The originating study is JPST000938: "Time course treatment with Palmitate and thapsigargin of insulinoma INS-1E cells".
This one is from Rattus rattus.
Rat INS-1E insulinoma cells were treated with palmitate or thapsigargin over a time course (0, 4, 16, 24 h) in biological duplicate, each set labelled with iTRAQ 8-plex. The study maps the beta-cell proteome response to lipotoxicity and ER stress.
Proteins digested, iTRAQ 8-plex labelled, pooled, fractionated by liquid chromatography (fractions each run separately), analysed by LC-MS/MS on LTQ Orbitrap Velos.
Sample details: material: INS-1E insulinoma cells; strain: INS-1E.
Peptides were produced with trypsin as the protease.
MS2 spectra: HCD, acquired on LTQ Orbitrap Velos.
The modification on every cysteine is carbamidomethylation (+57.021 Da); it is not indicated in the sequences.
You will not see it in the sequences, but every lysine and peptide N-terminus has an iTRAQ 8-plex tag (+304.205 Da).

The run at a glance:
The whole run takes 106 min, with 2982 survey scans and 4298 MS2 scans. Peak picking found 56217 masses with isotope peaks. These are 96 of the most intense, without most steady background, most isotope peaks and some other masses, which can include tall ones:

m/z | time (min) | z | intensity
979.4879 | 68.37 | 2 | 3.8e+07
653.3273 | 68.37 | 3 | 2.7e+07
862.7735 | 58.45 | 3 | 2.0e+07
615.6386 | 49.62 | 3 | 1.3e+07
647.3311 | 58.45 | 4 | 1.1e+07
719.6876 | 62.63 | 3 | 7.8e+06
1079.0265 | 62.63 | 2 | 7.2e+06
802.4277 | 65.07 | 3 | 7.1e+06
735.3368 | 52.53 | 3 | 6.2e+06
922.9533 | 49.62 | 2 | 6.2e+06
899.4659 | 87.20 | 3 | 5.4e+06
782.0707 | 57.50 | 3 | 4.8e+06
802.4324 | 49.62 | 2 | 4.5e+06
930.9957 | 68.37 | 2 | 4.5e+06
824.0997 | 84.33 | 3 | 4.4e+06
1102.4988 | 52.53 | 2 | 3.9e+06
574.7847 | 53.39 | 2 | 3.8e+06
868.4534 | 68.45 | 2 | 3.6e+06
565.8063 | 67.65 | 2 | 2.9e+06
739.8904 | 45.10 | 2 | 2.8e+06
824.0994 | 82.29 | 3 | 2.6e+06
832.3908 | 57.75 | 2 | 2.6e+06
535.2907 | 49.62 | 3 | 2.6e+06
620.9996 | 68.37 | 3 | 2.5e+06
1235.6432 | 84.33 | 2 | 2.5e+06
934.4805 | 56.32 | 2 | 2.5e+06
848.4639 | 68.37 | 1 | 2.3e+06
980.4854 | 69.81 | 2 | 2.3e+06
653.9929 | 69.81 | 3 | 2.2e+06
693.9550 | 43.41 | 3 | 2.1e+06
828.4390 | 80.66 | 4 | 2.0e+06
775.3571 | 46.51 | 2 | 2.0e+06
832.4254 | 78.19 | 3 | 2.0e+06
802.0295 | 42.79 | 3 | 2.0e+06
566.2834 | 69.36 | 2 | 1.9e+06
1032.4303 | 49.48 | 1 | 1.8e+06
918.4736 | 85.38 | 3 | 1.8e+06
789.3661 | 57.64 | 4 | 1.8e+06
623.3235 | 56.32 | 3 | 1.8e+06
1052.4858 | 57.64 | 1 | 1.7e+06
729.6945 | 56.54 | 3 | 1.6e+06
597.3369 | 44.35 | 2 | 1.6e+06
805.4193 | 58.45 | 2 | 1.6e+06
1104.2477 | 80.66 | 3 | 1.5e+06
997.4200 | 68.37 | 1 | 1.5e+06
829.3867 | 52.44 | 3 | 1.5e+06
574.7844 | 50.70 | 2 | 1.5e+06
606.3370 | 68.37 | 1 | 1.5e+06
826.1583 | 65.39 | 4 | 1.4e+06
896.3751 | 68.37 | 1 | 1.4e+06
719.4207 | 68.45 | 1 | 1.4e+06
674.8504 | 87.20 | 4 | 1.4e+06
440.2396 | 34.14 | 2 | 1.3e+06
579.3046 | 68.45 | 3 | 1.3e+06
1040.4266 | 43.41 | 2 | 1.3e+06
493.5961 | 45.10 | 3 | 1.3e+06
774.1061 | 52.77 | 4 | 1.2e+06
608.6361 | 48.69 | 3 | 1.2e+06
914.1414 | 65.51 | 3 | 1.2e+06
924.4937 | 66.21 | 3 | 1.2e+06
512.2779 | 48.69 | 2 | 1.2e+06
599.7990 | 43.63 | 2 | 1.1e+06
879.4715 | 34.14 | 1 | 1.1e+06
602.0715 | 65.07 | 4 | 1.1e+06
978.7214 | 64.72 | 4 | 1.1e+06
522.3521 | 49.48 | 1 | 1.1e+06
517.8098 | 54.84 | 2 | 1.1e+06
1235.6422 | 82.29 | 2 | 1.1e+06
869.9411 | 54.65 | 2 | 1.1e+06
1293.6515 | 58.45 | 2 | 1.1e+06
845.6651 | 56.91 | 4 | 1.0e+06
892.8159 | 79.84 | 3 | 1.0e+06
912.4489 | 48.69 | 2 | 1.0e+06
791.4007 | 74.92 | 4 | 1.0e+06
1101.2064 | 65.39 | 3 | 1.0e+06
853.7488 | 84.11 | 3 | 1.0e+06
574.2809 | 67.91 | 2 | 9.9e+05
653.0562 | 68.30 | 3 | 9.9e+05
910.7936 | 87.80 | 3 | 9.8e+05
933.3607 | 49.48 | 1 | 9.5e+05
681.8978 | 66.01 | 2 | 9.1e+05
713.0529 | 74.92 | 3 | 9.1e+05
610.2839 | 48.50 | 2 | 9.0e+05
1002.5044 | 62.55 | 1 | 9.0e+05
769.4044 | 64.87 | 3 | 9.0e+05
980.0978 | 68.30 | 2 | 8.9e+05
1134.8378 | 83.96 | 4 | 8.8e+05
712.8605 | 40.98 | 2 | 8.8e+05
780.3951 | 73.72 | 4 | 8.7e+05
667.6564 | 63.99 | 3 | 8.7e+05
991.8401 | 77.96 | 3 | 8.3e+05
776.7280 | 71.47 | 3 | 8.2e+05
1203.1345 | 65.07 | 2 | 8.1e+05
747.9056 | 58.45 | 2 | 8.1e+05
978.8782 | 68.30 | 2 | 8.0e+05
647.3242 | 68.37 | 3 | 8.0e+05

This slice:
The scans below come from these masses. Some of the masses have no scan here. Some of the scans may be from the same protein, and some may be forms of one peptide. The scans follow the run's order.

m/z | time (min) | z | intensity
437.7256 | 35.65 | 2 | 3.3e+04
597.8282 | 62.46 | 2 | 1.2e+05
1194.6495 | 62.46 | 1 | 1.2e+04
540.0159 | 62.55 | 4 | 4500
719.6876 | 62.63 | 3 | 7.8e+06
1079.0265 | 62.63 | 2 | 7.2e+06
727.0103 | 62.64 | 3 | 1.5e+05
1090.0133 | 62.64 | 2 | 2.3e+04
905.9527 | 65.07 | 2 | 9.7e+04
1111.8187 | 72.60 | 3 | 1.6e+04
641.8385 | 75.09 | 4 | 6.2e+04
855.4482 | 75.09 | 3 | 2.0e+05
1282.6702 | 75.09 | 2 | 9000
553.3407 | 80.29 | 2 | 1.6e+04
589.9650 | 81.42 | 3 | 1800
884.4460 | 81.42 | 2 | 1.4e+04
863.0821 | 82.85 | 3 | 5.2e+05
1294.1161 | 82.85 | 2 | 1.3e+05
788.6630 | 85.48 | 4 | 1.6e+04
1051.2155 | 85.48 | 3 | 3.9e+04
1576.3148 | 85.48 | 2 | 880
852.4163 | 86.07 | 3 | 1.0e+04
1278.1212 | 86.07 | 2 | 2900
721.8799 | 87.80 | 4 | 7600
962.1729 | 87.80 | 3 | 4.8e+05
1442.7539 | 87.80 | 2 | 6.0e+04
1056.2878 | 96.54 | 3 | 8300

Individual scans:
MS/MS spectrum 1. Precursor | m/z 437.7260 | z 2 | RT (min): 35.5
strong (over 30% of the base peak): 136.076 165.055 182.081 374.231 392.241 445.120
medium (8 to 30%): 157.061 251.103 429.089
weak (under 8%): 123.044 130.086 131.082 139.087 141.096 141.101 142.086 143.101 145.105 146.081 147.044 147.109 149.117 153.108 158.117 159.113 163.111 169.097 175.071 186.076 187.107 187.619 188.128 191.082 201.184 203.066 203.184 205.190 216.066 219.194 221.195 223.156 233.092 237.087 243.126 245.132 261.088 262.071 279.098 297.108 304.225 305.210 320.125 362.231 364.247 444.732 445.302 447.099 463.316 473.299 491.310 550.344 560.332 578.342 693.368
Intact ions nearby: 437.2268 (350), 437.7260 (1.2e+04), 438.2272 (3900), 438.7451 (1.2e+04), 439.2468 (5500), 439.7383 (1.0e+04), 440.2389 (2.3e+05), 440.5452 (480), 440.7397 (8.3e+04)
Peptide: none found

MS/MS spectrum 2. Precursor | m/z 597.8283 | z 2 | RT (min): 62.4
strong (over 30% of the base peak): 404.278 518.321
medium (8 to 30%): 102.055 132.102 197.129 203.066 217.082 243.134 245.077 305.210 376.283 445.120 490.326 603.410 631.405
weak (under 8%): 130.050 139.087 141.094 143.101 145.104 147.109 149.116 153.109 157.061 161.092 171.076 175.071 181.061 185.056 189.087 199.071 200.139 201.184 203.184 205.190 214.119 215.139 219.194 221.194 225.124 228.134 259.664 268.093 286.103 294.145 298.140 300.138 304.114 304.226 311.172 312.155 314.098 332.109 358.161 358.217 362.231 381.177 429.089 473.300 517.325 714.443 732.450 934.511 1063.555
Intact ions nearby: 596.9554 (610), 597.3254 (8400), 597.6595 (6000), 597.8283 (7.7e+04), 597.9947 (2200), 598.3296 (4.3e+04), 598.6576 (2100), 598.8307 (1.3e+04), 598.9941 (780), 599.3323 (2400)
Peptide: VNITSDEL - 0.99
Source protein: Multiple inositol polyphosphate phosphatase 1 (Minpp1, O35217, Rattus norvegicus)
Assignments: 102.055 (imm(E)), 132.102 (y1), 161.092 (int(TS-CO)), 171.076 (int(TS-H2O)), 175.071 (int(SD-CO)), 185.056 (int(SD-H2O)), 189.087 (int(TS)), 197.129 (int(IT-H2O)), 200.139 (int(NI-CO)), 203.066 (int(SD)), 215.139 (int(IT)), 217.082 (int(DE-CO)), 228.134 (int(NI)), 243.134 (y2-H2O), 245.077 (int(DE)), 286.103 (int(TSD-H2O)), 304.114 (int(TSD)), 305.210 (intact tag), 314.098 (int(SDE-H2O)), 332.109 (int(SDE)), 358.161 (y3-H2O), 376.283 (a1), 404.278 (b1), 490.326 (a2), 518.321 (b2), 603.410 (a3), 631.405 (b3), 714.443 (b4-H2O), 732.450 (b4), 934.511 (b6), 1063.555 (b7)

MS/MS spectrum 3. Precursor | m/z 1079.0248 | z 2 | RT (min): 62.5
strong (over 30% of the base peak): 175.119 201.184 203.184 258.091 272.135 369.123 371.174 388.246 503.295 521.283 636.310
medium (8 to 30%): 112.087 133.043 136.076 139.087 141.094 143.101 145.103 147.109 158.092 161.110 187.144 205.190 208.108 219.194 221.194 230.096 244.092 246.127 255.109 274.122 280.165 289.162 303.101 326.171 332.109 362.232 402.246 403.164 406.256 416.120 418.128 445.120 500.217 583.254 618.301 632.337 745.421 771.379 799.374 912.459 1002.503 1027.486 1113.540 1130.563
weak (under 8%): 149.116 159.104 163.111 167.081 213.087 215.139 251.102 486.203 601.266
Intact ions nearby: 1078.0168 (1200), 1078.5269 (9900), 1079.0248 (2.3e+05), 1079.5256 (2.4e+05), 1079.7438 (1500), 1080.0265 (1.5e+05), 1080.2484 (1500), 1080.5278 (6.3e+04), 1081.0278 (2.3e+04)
Peptide: TDDYLDQPCLETINR - 0.99
Source protein: Rab GDP dissociation inhibitor alpha (Gdi1, P50398, Rattus norvegicus)
Assignments: 112.087 (imm(R-NH3)), 133.043 (imm(C(cam))), 136.076 (imm(Y)), 158.092 (y1-NH3), 175.119 (y1), 187.144 (int(TI-CO)), 215.139 (int(TI)), 230.096 (int(PC-CO)), 244.092 (int(DQ)), 246.127 (int(CL-CO)), 258.091 (int(PC)), 272.135 (y2-NH3), 274.122 (int(CL)), 289.162 (y2), 371.174 (int(PCL)), 402.246 (y3), 403.164 (int(CLE)), 406.256 (b1), 500.217 (int(PCLE)), 503.295 (y4), 521.283 (b2), 601.266 (int(PCLET)), 618.301 (b3-H2O), 632.337 (y5), 636.310 (b3), 745.421 (y6), 771.379 (a4), 799.374 (b4), 912.459 (b5), 1002.503 (y8), 1027.486 (b6), 1113.540 (y9-NH3), 1130.563 (y9)

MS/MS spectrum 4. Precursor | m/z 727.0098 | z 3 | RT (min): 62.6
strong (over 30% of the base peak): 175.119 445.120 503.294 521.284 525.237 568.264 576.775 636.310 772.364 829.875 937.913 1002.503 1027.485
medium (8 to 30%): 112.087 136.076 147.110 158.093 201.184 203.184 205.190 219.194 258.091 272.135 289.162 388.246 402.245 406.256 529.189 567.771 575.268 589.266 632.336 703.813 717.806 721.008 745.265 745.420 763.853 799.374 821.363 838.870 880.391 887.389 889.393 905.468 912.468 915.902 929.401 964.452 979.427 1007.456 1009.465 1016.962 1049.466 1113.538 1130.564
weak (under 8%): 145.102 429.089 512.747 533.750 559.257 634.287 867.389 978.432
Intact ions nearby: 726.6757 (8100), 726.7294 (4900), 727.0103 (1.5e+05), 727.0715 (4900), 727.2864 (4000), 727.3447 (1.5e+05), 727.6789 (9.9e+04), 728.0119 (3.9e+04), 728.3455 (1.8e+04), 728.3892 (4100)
Relative to scan 3, this peptide measures about 21.97 Da heavier. The peaks in common include scan 3's y1, y2, y3, y4, y5, y6, y8 and y9. Moved by the same mass: scan 3's b6 to 1049.466.
Peptide: TDDYLDQPCLETINR with a sodium ion in place of a proton (+21.982 Da); the site is not settled - 0.90
Source protein: Rab GDP dissociation inhibitor alpha (Gdi1, P50398, Rattus norvegicus)
Assignments: 112.087 (imm(R-NH3)), 136.076 (imm(Y)), 158.093 (y1-NH3), 175.119 (y1), 258.091 (int(PC)), 272.135 (y2-NH3), 289.162 (y2), 402.245 (y3), 406.256 (b1), 503.294 (y4), 521.284 (b2), 529.189 (int(DYLD(+21.98))), 632.336 (y5), 634.287 (y10++), 636.310 (b3), 721.008 (parent-H2O+++), 745.420 (y6), 763.853 (y12-NH3++), 772.364 (y12++), 799.374 (b4), 821.363 (y13-NH3++), 829.875 (y13++), 887.389 (y14++), 912.468 (b5), 1002.503 (y8), 1049.466 (b6), 1113.538 (y9-NH3), 1130.564 (y9)

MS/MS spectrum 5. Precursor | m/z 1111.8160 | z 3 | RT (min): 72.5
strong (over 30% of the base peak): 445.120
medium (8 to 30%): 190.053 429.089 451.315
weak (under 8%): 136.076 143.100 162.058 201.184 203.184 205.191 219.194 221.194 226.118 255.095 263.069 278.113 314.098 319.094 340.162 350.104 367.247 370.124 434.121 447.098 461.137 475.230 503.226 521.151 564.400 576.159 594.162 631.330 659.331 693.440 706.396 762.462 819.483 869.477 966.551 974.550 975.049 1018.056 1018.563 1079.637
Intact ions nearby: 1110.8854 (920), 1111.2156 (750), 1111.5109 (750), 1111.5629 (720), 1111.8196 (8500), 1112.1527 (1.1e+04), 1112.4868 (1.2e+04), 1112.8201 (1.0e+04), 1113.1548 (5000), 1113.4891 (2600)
Peptide: no confident match

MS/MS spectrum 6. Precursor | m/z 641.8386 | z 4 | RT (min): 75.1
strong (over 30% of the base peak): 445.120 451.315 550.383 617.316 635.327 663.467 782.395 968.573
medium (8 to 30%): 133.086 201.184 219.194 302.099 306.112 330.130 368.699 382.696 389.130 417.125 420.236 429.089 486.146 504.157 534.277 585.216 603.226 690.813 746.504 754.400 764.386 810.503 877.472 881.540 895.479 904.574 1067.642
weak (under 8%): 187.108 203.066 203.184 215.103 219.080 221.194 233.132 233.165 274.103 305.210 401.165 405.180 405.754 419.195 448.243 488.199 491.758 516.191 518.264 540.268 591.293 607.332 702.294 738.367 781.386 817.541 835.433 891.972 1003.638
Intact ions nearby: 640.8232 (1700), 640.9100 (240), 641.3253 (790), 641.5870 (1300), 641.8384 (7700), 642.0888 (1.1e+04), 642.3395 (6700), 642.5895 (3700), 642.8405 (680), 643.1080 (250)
Peptide: DGGTFISDADDVVSAM(+15.99)IVK - 0.99
Source protein: Protein IWS1 homolog (Iws1, Q3SWT4, Rattus norvegicus)
Assignments: 187.108 (int(VS)), 203.066 (int(SD)), 215.103 (int(DV)), 219.080 (int(AM(+15.99))), 274.103 (int(SDA)), 302.099 (int(DAD)), 305.210 (intact tag), 306.112 (int(SAM(+15.99))), 330.130 (int(DDV)), 389.130 (int(SDAD)), 401.165 (int(ADDV)), 405.180 (int(VSAM(+15.99))), 405.754 (y4++), 417.125 (int(DADD)), 419.195 (int(SAM(+15.99)I)), 420.236 (b1), 451.315 (y1), 534.277 (b3), 550.383 (y2), 607.332 (a4), 617.316 (b4-H2O), 635.327 (b4), 663.467 (y3), 746.504 (y4-CH4SO), 754.400 (a5), 764.386 (b5-H2O), 782.395 (b5), 810.503 (y4), 817.541 (y5-CH4SO), 835.433 (y13++), 877.472 (b6-H2O), 881.540 (y5), 891.972 (y14++), 895.479 (b6), 904.574 (y6-CH4SO), 968.573 (y6), 1003.638 (y7-CH4SO), 1067.642 (y7)

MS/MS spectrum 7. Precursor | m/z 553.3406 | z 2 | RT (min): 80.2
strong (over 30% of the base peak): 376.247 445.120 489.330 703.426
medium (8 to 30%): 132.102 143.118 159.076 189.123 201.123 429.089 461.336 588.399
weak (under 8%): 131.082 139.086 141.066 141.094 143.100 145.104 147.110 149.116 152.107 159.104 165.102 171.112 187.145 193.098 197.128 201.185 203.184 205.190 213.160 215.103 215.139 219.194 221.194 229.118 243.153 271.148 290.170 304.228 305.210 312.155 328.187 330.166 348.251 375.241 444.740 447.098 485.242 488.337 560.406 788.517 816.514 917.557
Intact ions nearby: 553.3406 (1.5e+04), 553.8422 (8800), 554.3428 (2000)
Peptide: AIVDLTGL - 0.99
Source protein: TNF receptor-associated factor (Traf2, B5DFH7, Rattus norvegicus)
Assignments: 131.082 (int(TG-CO)), 132.102 (y1), 141.066 (int(TG-H2O)), 159.076 (int(TG)), 171.112 (y2-H2O), 187.145 (int(LT-CO)), 189.123 (y2), 197.128 (int(LT-H2O)), 201.123 (int(DL-CO)), 213.160 (int(IV)), 215.103 (int(VD)), 215.139 (int(LT)), 229.118 (int(DL)), 290.170 (y3), 305.210 (intact tag), 312.155 (int(DLT-H2O)), 328.187 (int(IVD)), 330.166 (int(DLT)), 348.251 (a1), 376.247 (b1), 461.336 (a2), 489.330 (b2), 560.406 (a3), 588.399 (b3), 703.426 (b4), 788.517 (a5), 816.514 (b5), 917.557 (b6)

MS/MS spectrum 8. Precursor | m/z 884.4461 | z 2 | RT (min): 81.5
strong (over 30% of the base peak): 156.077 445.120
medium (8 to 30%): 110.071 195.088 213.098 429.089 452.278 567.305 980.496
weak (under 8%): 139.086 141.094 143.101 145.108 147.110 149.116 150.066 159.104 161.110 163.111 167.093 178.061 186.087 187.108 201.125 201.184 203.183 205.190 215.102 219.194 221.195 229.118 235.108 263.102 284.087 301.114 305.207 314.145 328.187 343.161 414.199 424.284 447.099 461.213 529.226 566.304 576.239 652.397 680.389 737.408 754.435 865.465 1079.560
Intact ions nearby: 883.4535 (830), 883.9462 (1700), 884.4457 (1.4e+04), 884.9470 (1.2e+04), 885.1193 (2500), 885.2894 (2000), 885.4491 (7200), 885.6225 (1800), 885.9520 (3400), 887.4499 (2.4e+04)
Peptide: FDLGQDVIDFTGH - 0.99
Source protein: Rab GDP dissociation inhibitor alpha (Gdi1, P50398, Rattus norvegicus) (or a close relative)
Assignments: 110.071 (imm(H)), 156.077 (y1), 186.087 (int(GQ)), 187.108 (int(DV-CO)), 195.088 (y2-H2O), 201.125 (int(DL-CO)), 213.098 (y2), 215.102 (int(DV)), 229.118 (int(DL)), 235.108 (int(DF-CO)), 263.102 (int(DF)), 301.114 (int(GQD)), 305.207 (intact tag), 314.145 (y3), 328.187 (int(DVI)), 343.161 (int(QDV)), 414.199 (int(DLGQ)), 424.284 (a1), 452.278 (b1), 461.213 (y4), 567.305 (b2), 576.239 (y5), 652.397 (a3), 680.389 (b3), 737.408 (b4), 865.465 (b5), 980.496 (b6), 1079.560 (b7)

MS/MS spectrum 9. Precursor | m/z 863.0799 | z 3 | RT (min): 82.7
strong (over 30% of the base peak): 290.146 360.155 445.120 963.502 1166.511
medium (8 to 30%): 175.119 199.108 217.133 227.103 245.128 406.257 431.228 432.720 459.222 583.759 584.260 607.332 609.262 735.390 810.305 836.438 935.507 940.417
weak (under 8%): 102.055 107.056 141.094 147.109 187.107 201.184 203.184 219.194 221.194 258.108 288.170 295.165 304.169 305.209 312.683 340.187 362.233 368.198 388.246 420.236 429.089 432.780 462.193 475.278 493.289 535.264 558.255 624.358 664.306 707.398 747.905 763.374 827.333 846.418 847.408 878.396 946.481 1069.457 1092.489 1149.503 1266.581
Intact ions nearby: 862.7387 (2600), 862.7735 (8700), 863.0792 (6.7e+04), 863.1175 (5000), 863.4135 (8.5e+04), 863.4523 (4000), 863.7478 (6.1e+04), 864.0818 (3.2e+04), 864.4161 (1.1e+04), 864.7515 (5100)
Peptide: TSNQEVPFDVPELW(+31.99)FGDDR - 0.90
Source protein: Leucine-rich PPR motif-containing protein, mitochondrial (Lrpprc, Q5SGE0, Rattus norvegicus)
Assignments: 102.055 (imm(E)), 175.119 (y1), 199.108 (int(PE-CO)), 217.133 (int(PF-CO)), 227.103 (int(PE)), 245.128 (int(PF)), 258.108 (int(QE)), 290.146 (y2), 305.209 (intact tag), 340.187 (int(PEL)), 360.155 (int(PFD)), 406.257 (b1), 459.222 (int(VPFD)), 462.193 (y4), 475.278 (b2-H2O), 493.289 (b2), 558.255 (int(PELW(+31.99))), 583.759 (y9++), 584.260 (y9++ 13C), 607.332 (b3), 609.262 (y5), 707.398 (a4), 735.390 (b4), 810.305 (y6-NH3), 827.333 (y6), 846.418 (b5-H2O), 847.408 (b5-NH3), 935.507 (a6), 940.417 (y7), 946.481 (b6-NH3), 963.502 (b6), 1069.457 (y8), 1166.511 (y9)

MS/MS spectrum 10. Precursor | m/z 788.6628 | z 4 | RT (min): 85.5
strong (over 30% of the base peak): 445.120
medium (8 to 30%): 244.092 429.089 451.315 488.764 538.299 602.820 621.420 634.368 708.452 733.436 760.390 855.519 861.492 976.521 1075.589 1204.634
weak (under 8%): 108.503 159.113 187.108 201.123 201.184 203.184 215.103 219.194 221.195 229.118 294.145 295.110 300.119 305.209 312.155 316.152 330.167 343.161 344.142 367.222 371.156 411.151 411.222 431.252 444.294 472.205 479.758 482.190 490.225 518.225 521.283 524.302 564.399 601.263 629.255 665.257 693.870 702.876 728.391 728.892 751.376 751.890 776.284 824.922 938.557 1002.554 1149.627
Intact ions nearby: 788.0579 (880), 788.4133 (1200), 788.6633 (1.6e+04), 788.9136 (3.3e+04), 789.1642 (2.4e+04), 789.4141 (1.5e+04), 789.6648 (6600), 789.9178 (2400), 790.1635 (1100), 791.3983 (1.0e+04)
Peptide: TDLVQDVEISVEPSDAFM(+15.99)FSGLK - 0.99
Source protein: Trafficking protein particle complex subunit 11 (Trappc11, D3ZHI8, Rattus norvegicus)
Assignments: 159.113 (int(SV-CO)), 187.108 (int(SV)), 201.123 (int(IS)), 215.103 (int(DV)), 229.118 (int(DL)), 244.092 (int(QD)), 295.110 (int(FM(+15.99))), 300.119 (int(PSD)), 305.209 (intact tag), 312.155 (int(EIS-H2O)), 316.152 (int(SVE)), 330.167 (int(EIS)), 343.161 (int(VQD)), 344.142 (int(DVE)), 371.156 (int(PSDA)), 451.315 (y1), 472.205 (int(QDVE)), 518.225 (int(PSDAF)), 521.283 (b2), 564.399 (y2), 621.420 (y3), 634.368 (b3), 665.257 (int(PSDAFM(+15.99))), 708.452 (y4), 728.391 (y11-CH4SO++), 728.892 (y11-CH4SO++ 13C), 733.436 (b4), 751.376 (y11-H2O++), 751.890 (y11-H2O++ 13C), 760.390 (y11++), 855.519 (y5), 861.492 (b5), 938.557 (y6-CH4SO), 976.521 (b6), 1002.554 (y6), 1075.589 (b7), 1149.627 (y7), 1204.634 (b8)

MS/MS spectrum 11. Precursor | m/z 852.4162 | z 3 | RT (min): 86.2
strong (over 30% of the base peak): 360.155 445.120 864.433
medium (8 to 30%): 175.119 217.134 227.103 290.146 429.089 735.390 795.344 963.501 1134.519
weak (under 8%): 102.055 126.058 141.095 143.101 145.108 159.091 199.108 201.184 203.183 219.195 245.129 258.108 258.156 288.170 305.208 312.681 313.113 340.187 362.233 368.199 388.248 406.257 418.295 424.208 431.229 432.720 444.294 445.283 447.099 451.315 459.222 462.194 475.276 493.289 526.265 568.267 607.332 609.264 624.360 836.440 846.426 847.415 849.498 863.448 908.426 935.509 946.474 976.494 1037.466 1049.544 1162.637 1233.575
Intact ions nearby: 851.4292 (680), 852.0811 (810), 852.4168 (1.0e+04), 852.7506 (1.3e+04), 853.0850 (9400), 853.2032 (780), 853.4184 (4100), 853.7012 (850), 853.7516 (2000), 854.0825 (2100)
Relative to scan 9, the neutral mass is about 31.99 Da lighter. The peaks in common include that scan's b2, b3, b4, b6, y1, y2, y4 and y5. Moved by the same mass: that scan's y6 to 795.344, y7 to 908.426, y8 to 1037.466, y9 to 1134.519.
Peptide: TSNQEVPFDVPELWFGDDR - 0.99
Source protein: Leucine-rich PPR motif-containing protein, mitochondrial (Lrpprc, Q5SGE0, Rattus norvegicus)
Assignments: 102.055 (imm(E)), 159.091 (imm(W)), 175.119 (y1), 290.146 (y2), 305.208 (intact tag), 340.187 (int(PEL)), 360.155 (int(PFD)), 406.257 (b1), 459.222 (int(VPFD)), 462.194 (y4), 475.276 (b2-H2O), 493.289 (b2), 526.265 (int(PELW)), 607.332 (b3), 609.264 (y5), 735.390 (b4), 795.344 (y6), 836.440 (a5), 847.415 (b5-NH3), 864.433 (b5), 908.426 (y7), 935.509 (a6), 946.474 (b6-NH3), 963.501 (b6), 1037.466 (y8), 1134.519 (y9), 1233.575 (y10)

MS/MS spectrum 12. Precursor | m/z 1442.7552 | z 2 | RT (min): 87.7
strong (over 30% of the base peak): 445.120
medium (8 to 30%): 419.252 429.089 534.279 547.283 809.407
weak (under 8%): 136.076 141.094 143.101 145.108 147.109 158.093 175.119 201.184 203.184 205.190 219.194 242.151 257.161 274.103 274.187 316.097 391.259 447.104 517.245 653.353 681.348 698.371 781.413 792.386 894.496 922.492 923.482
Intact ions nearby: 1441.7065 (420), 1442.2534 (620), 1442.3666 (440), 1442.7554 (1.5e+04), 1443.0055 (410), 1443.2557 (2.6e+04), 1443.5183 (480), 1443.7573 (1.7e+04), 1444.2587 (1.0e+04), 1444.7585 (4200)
Peptide: NDFQLIGIQDGYLSLLQDSGEVR - 0.90
Source protein: Eukaryotic translation initiation factor 5A-1 (Eif5a, Q3T1J1, Rattus norvegicus)
Assignments: 136.076 (imm(Y)), 158.093 (y1-NH3), 175.119 (y1), 257.161 (y2-NH3), 274.103 (int(SGE)), 274.187 (y2), 391.259 (a1), 419.252 (b1), 534.279 (b2), 547.283 (y5), 653.353 (a3), 681.348 (b3), 781.413 (a4), 792.386 (b4-NH3), 809.407 (b4), 894.496 (a5), 922.492 (b5), 923.482 (b5 13C)

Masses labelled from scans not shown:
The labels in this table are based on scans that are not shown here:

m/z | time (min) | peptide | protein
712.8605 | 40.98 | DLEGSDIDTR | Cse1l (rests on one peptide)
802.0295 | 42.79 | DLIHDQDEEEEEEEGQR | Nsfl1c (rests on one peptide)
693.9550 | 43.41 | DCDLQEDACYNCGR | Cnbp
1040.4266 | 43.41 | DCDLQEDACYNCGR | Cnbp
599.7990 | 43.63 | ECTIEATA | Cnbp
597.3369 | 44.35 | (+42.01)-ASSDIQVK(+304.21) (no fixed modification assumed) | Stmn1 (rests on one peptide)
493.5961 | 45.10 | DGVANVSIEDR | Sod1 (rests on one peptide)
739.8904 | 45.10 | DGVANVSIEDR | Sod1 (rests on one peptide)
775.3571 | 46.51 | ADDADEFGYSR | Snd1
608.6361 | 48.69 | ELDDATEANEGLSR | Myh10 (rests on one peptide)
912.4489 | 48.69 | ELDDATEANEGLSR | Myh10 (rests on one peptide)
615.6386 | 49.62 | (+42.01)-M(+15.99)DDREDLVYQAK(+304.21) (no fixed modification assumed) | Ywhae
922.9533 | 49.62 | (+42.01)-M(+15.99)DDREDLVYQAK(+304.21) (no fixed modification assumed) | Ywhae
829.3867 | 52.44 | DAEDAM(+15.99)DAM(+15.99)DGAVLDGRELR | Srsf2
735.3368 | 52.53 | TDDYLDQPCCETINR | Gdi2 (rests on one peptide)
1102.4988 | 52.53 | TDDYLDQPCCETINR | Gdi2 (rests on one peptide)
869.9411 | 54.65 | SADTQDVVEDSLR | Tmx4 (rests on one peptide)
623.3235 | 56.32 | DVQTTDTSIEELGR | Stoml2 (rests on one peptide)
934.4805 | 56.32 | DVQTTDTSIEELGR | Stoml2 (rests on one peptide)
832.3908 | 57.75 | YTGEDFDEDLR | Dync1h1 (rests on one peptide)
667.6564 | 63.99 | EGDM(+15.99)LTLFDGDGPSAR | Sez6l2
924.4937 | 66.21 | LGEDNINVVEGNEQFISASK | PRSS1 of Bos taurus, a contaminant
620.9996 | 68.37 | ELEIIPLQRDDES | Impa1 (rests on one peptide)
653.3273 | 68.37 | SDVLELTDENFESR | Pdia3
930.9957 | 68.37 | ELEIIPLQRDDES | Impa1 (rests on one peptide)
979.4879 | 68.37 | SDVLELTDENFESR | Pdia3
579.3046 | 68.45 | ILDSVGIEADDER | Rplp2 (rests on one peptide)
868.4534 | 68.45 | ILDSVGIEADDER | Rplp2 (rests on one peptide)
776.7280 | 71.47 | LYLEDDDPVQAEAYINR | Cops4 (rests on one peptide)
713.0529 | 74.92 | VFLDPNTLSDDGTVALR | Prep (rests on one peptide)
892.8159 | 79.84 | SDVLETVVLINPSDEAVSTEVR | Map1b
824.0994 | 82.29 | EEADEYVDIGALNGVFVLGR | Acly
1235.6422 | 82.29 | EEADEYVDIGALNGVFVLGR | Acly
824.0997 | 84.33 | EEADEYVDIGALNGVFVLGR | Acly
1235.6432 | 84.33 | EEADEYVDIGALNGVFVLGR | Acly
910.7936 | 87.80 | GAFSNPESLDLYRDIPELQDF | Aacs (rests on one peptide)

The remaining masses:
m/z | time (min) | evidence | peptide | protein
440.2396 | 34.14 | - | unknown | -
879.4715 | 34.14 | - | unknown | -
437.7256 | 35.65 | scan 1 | unknown | -
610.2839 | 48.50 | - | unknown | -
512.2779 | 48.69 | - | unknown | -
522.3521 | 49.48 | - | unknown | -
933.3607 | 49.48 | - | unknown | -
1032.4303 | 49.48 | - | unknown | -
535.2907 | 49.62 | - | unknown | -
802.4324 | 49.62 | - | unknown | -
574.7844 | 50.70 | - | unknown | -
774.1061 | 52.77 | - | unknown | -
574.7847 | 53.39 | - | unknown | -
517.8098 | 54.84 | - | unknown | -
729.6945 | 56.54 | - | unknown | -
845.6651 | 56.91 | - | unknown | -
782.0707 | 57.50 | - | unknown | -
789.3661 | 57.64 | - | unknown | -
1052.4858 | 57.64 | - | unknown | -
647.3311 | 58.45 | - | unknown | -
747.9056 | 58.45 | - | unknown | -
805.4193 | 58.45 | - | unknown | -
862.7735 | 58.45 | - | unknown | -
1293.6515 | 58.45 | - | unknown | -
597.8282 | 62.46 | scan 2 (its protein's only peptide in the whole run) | VNITSDEL | Minpp1 (rests on one peptide)
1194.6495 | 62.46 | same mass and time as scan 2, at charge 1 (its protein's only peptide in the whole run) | VNITSDEL | Minpp1 (rests on one peptide)
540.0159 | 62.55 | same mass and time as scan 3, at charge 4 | TDDYLDQPCLETINR | Gdi1
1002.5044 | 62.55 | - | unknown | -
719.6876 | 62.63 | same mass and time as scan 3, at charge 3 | TDDYLDQPCLETINR | Gdi1
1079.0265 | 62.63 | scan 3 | TDDYLDQPCLETINR | Gdi1
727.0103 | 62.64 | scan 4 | TDDYLDQPCLETINR with a sodium ion in place of a proton (+21.982 Da); the site is not settled | Gdi1
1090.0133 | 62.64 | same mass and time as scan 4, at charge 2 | TDDYLDQPCLETINR with a sodium ion in place of a proton (+21.982 Da) (unlocalised) | Gdi1
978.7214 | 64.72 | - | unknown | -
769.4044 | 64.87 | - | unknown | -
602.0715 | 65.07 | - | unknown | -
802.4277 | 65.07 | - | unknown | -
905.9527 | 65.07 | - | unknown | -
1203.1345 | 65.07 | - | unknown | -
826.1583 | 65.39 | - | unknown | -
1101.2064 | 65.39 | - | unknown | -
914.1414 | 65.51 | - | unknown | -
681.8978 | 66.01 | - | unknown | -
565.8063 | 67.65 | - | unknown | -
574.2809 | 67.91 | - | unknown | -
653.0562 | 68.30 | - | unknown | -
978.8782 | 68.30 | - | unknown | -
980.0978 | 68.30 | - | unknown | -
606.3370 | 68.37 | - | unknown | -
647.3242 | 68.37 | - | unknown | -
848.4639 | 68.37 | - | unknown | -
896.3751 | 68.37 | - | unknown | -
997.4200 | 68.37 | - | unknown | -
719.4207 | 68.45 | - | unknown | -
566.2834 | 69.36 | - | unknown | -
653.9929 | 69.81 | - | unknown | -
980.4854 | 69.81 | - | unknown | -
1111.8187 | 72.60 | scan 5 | unknown | -
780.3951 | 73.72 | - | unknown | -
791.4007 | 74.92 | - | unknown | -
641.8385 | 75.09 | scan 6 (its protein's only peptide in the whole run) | DGGTFISDADDVVSAM(+15.99)IVK | Iws1 (rests on one peptide)
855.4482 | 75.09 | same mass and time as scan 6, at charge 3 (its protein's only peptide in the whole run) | DGGTFISDADDVVSAM(+15.99)IVK | Iws1 (rests on one peptide)
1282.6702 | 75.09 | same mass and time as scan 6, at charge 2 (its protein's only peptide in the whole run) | DGGTFISDADDVVSAM(+15.99)IVK | Iws1 (rests on one peptide)
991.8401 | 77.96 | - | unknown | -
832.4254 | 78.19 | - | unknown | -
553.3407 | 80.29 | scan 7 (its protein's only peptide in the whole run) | AIVDLTGL | Traf2 (rests on one peptide)
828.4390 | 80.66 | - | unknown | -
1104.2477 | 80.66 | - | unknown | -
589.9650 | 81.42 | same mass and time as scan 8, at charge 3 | FDLGQDVIDFTGH | Gdi1 (or a close relative)
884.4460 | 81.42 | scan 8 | FDLGQDVIDFTGH | Gdi1 (or a close relative)
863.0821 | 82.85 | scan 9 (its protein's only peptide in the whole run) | TSNQEVPFDVPELW(+31.99)FGDDR | Lrpprc (rests on one peptide)
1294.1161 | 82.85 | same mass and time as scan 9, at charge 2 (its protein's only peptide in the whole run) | TSNQEVPFDVPELW(+31.99)FGDDR | Lrpprc (rests on one peptide)
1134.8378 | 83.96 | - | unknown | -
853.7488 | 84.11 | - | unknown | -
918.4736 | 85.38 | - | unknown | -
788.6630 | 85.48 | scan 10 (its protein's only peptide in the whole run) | TDLVQDVEISVEPSDAFM(+15.99)FSGLK | Trappc11 (rests on one peptide)
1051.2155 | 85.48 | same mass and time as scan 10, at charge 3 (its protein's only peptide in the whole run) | TDLVQDVEISVEPSDAFM(+15.99)FSGLK | Trappc11 (rests on one peptide)
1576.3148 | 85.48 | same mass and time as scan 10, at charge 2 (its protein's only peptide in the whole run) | TDLVQDVEISVEPSDAFM(+15.99)FSGLK | Trappc11 (rests on one peptide)
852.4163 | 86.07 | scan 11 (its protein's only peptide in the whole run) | TSNQEVPFDVPELWFGDDR | Lrpprc (rests on one peptide)
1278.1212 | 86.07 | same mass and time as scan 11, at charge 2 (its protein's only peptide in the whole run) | TSNQEVPFDVPELWFGDDR | Lrpprc (rests on one peptide)
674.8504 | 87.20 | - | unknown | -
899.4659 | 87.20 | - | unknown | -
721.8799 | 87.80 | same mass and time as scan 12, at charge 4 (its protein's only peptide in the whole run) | NDFQLIGIQDGYLSLLQDSGEVR | Eif5a (rests on one peptide)
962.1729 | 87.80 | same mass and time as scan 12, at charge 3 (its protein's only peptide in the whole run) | NDFQLIGIQDGYLSLLQDSGEVR | Eif5a (rests on one peptide)
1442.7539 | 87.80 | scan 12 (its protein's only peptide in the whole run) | NDFQLIGIQDGYLSLLQDSGEVR | Eif5a (rests on one peptide)
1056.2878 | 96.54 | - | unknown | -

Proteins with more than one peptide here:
- Scans 3, 4 and 8: 2 peptides of Rab GDP dissociation inhibitor alpha (Gdi1, P50398, Rattus norvegicus). These scans cover residues 175-187 and 194-208 of its 447 residues. 1 of the peptides could also come from a close relative.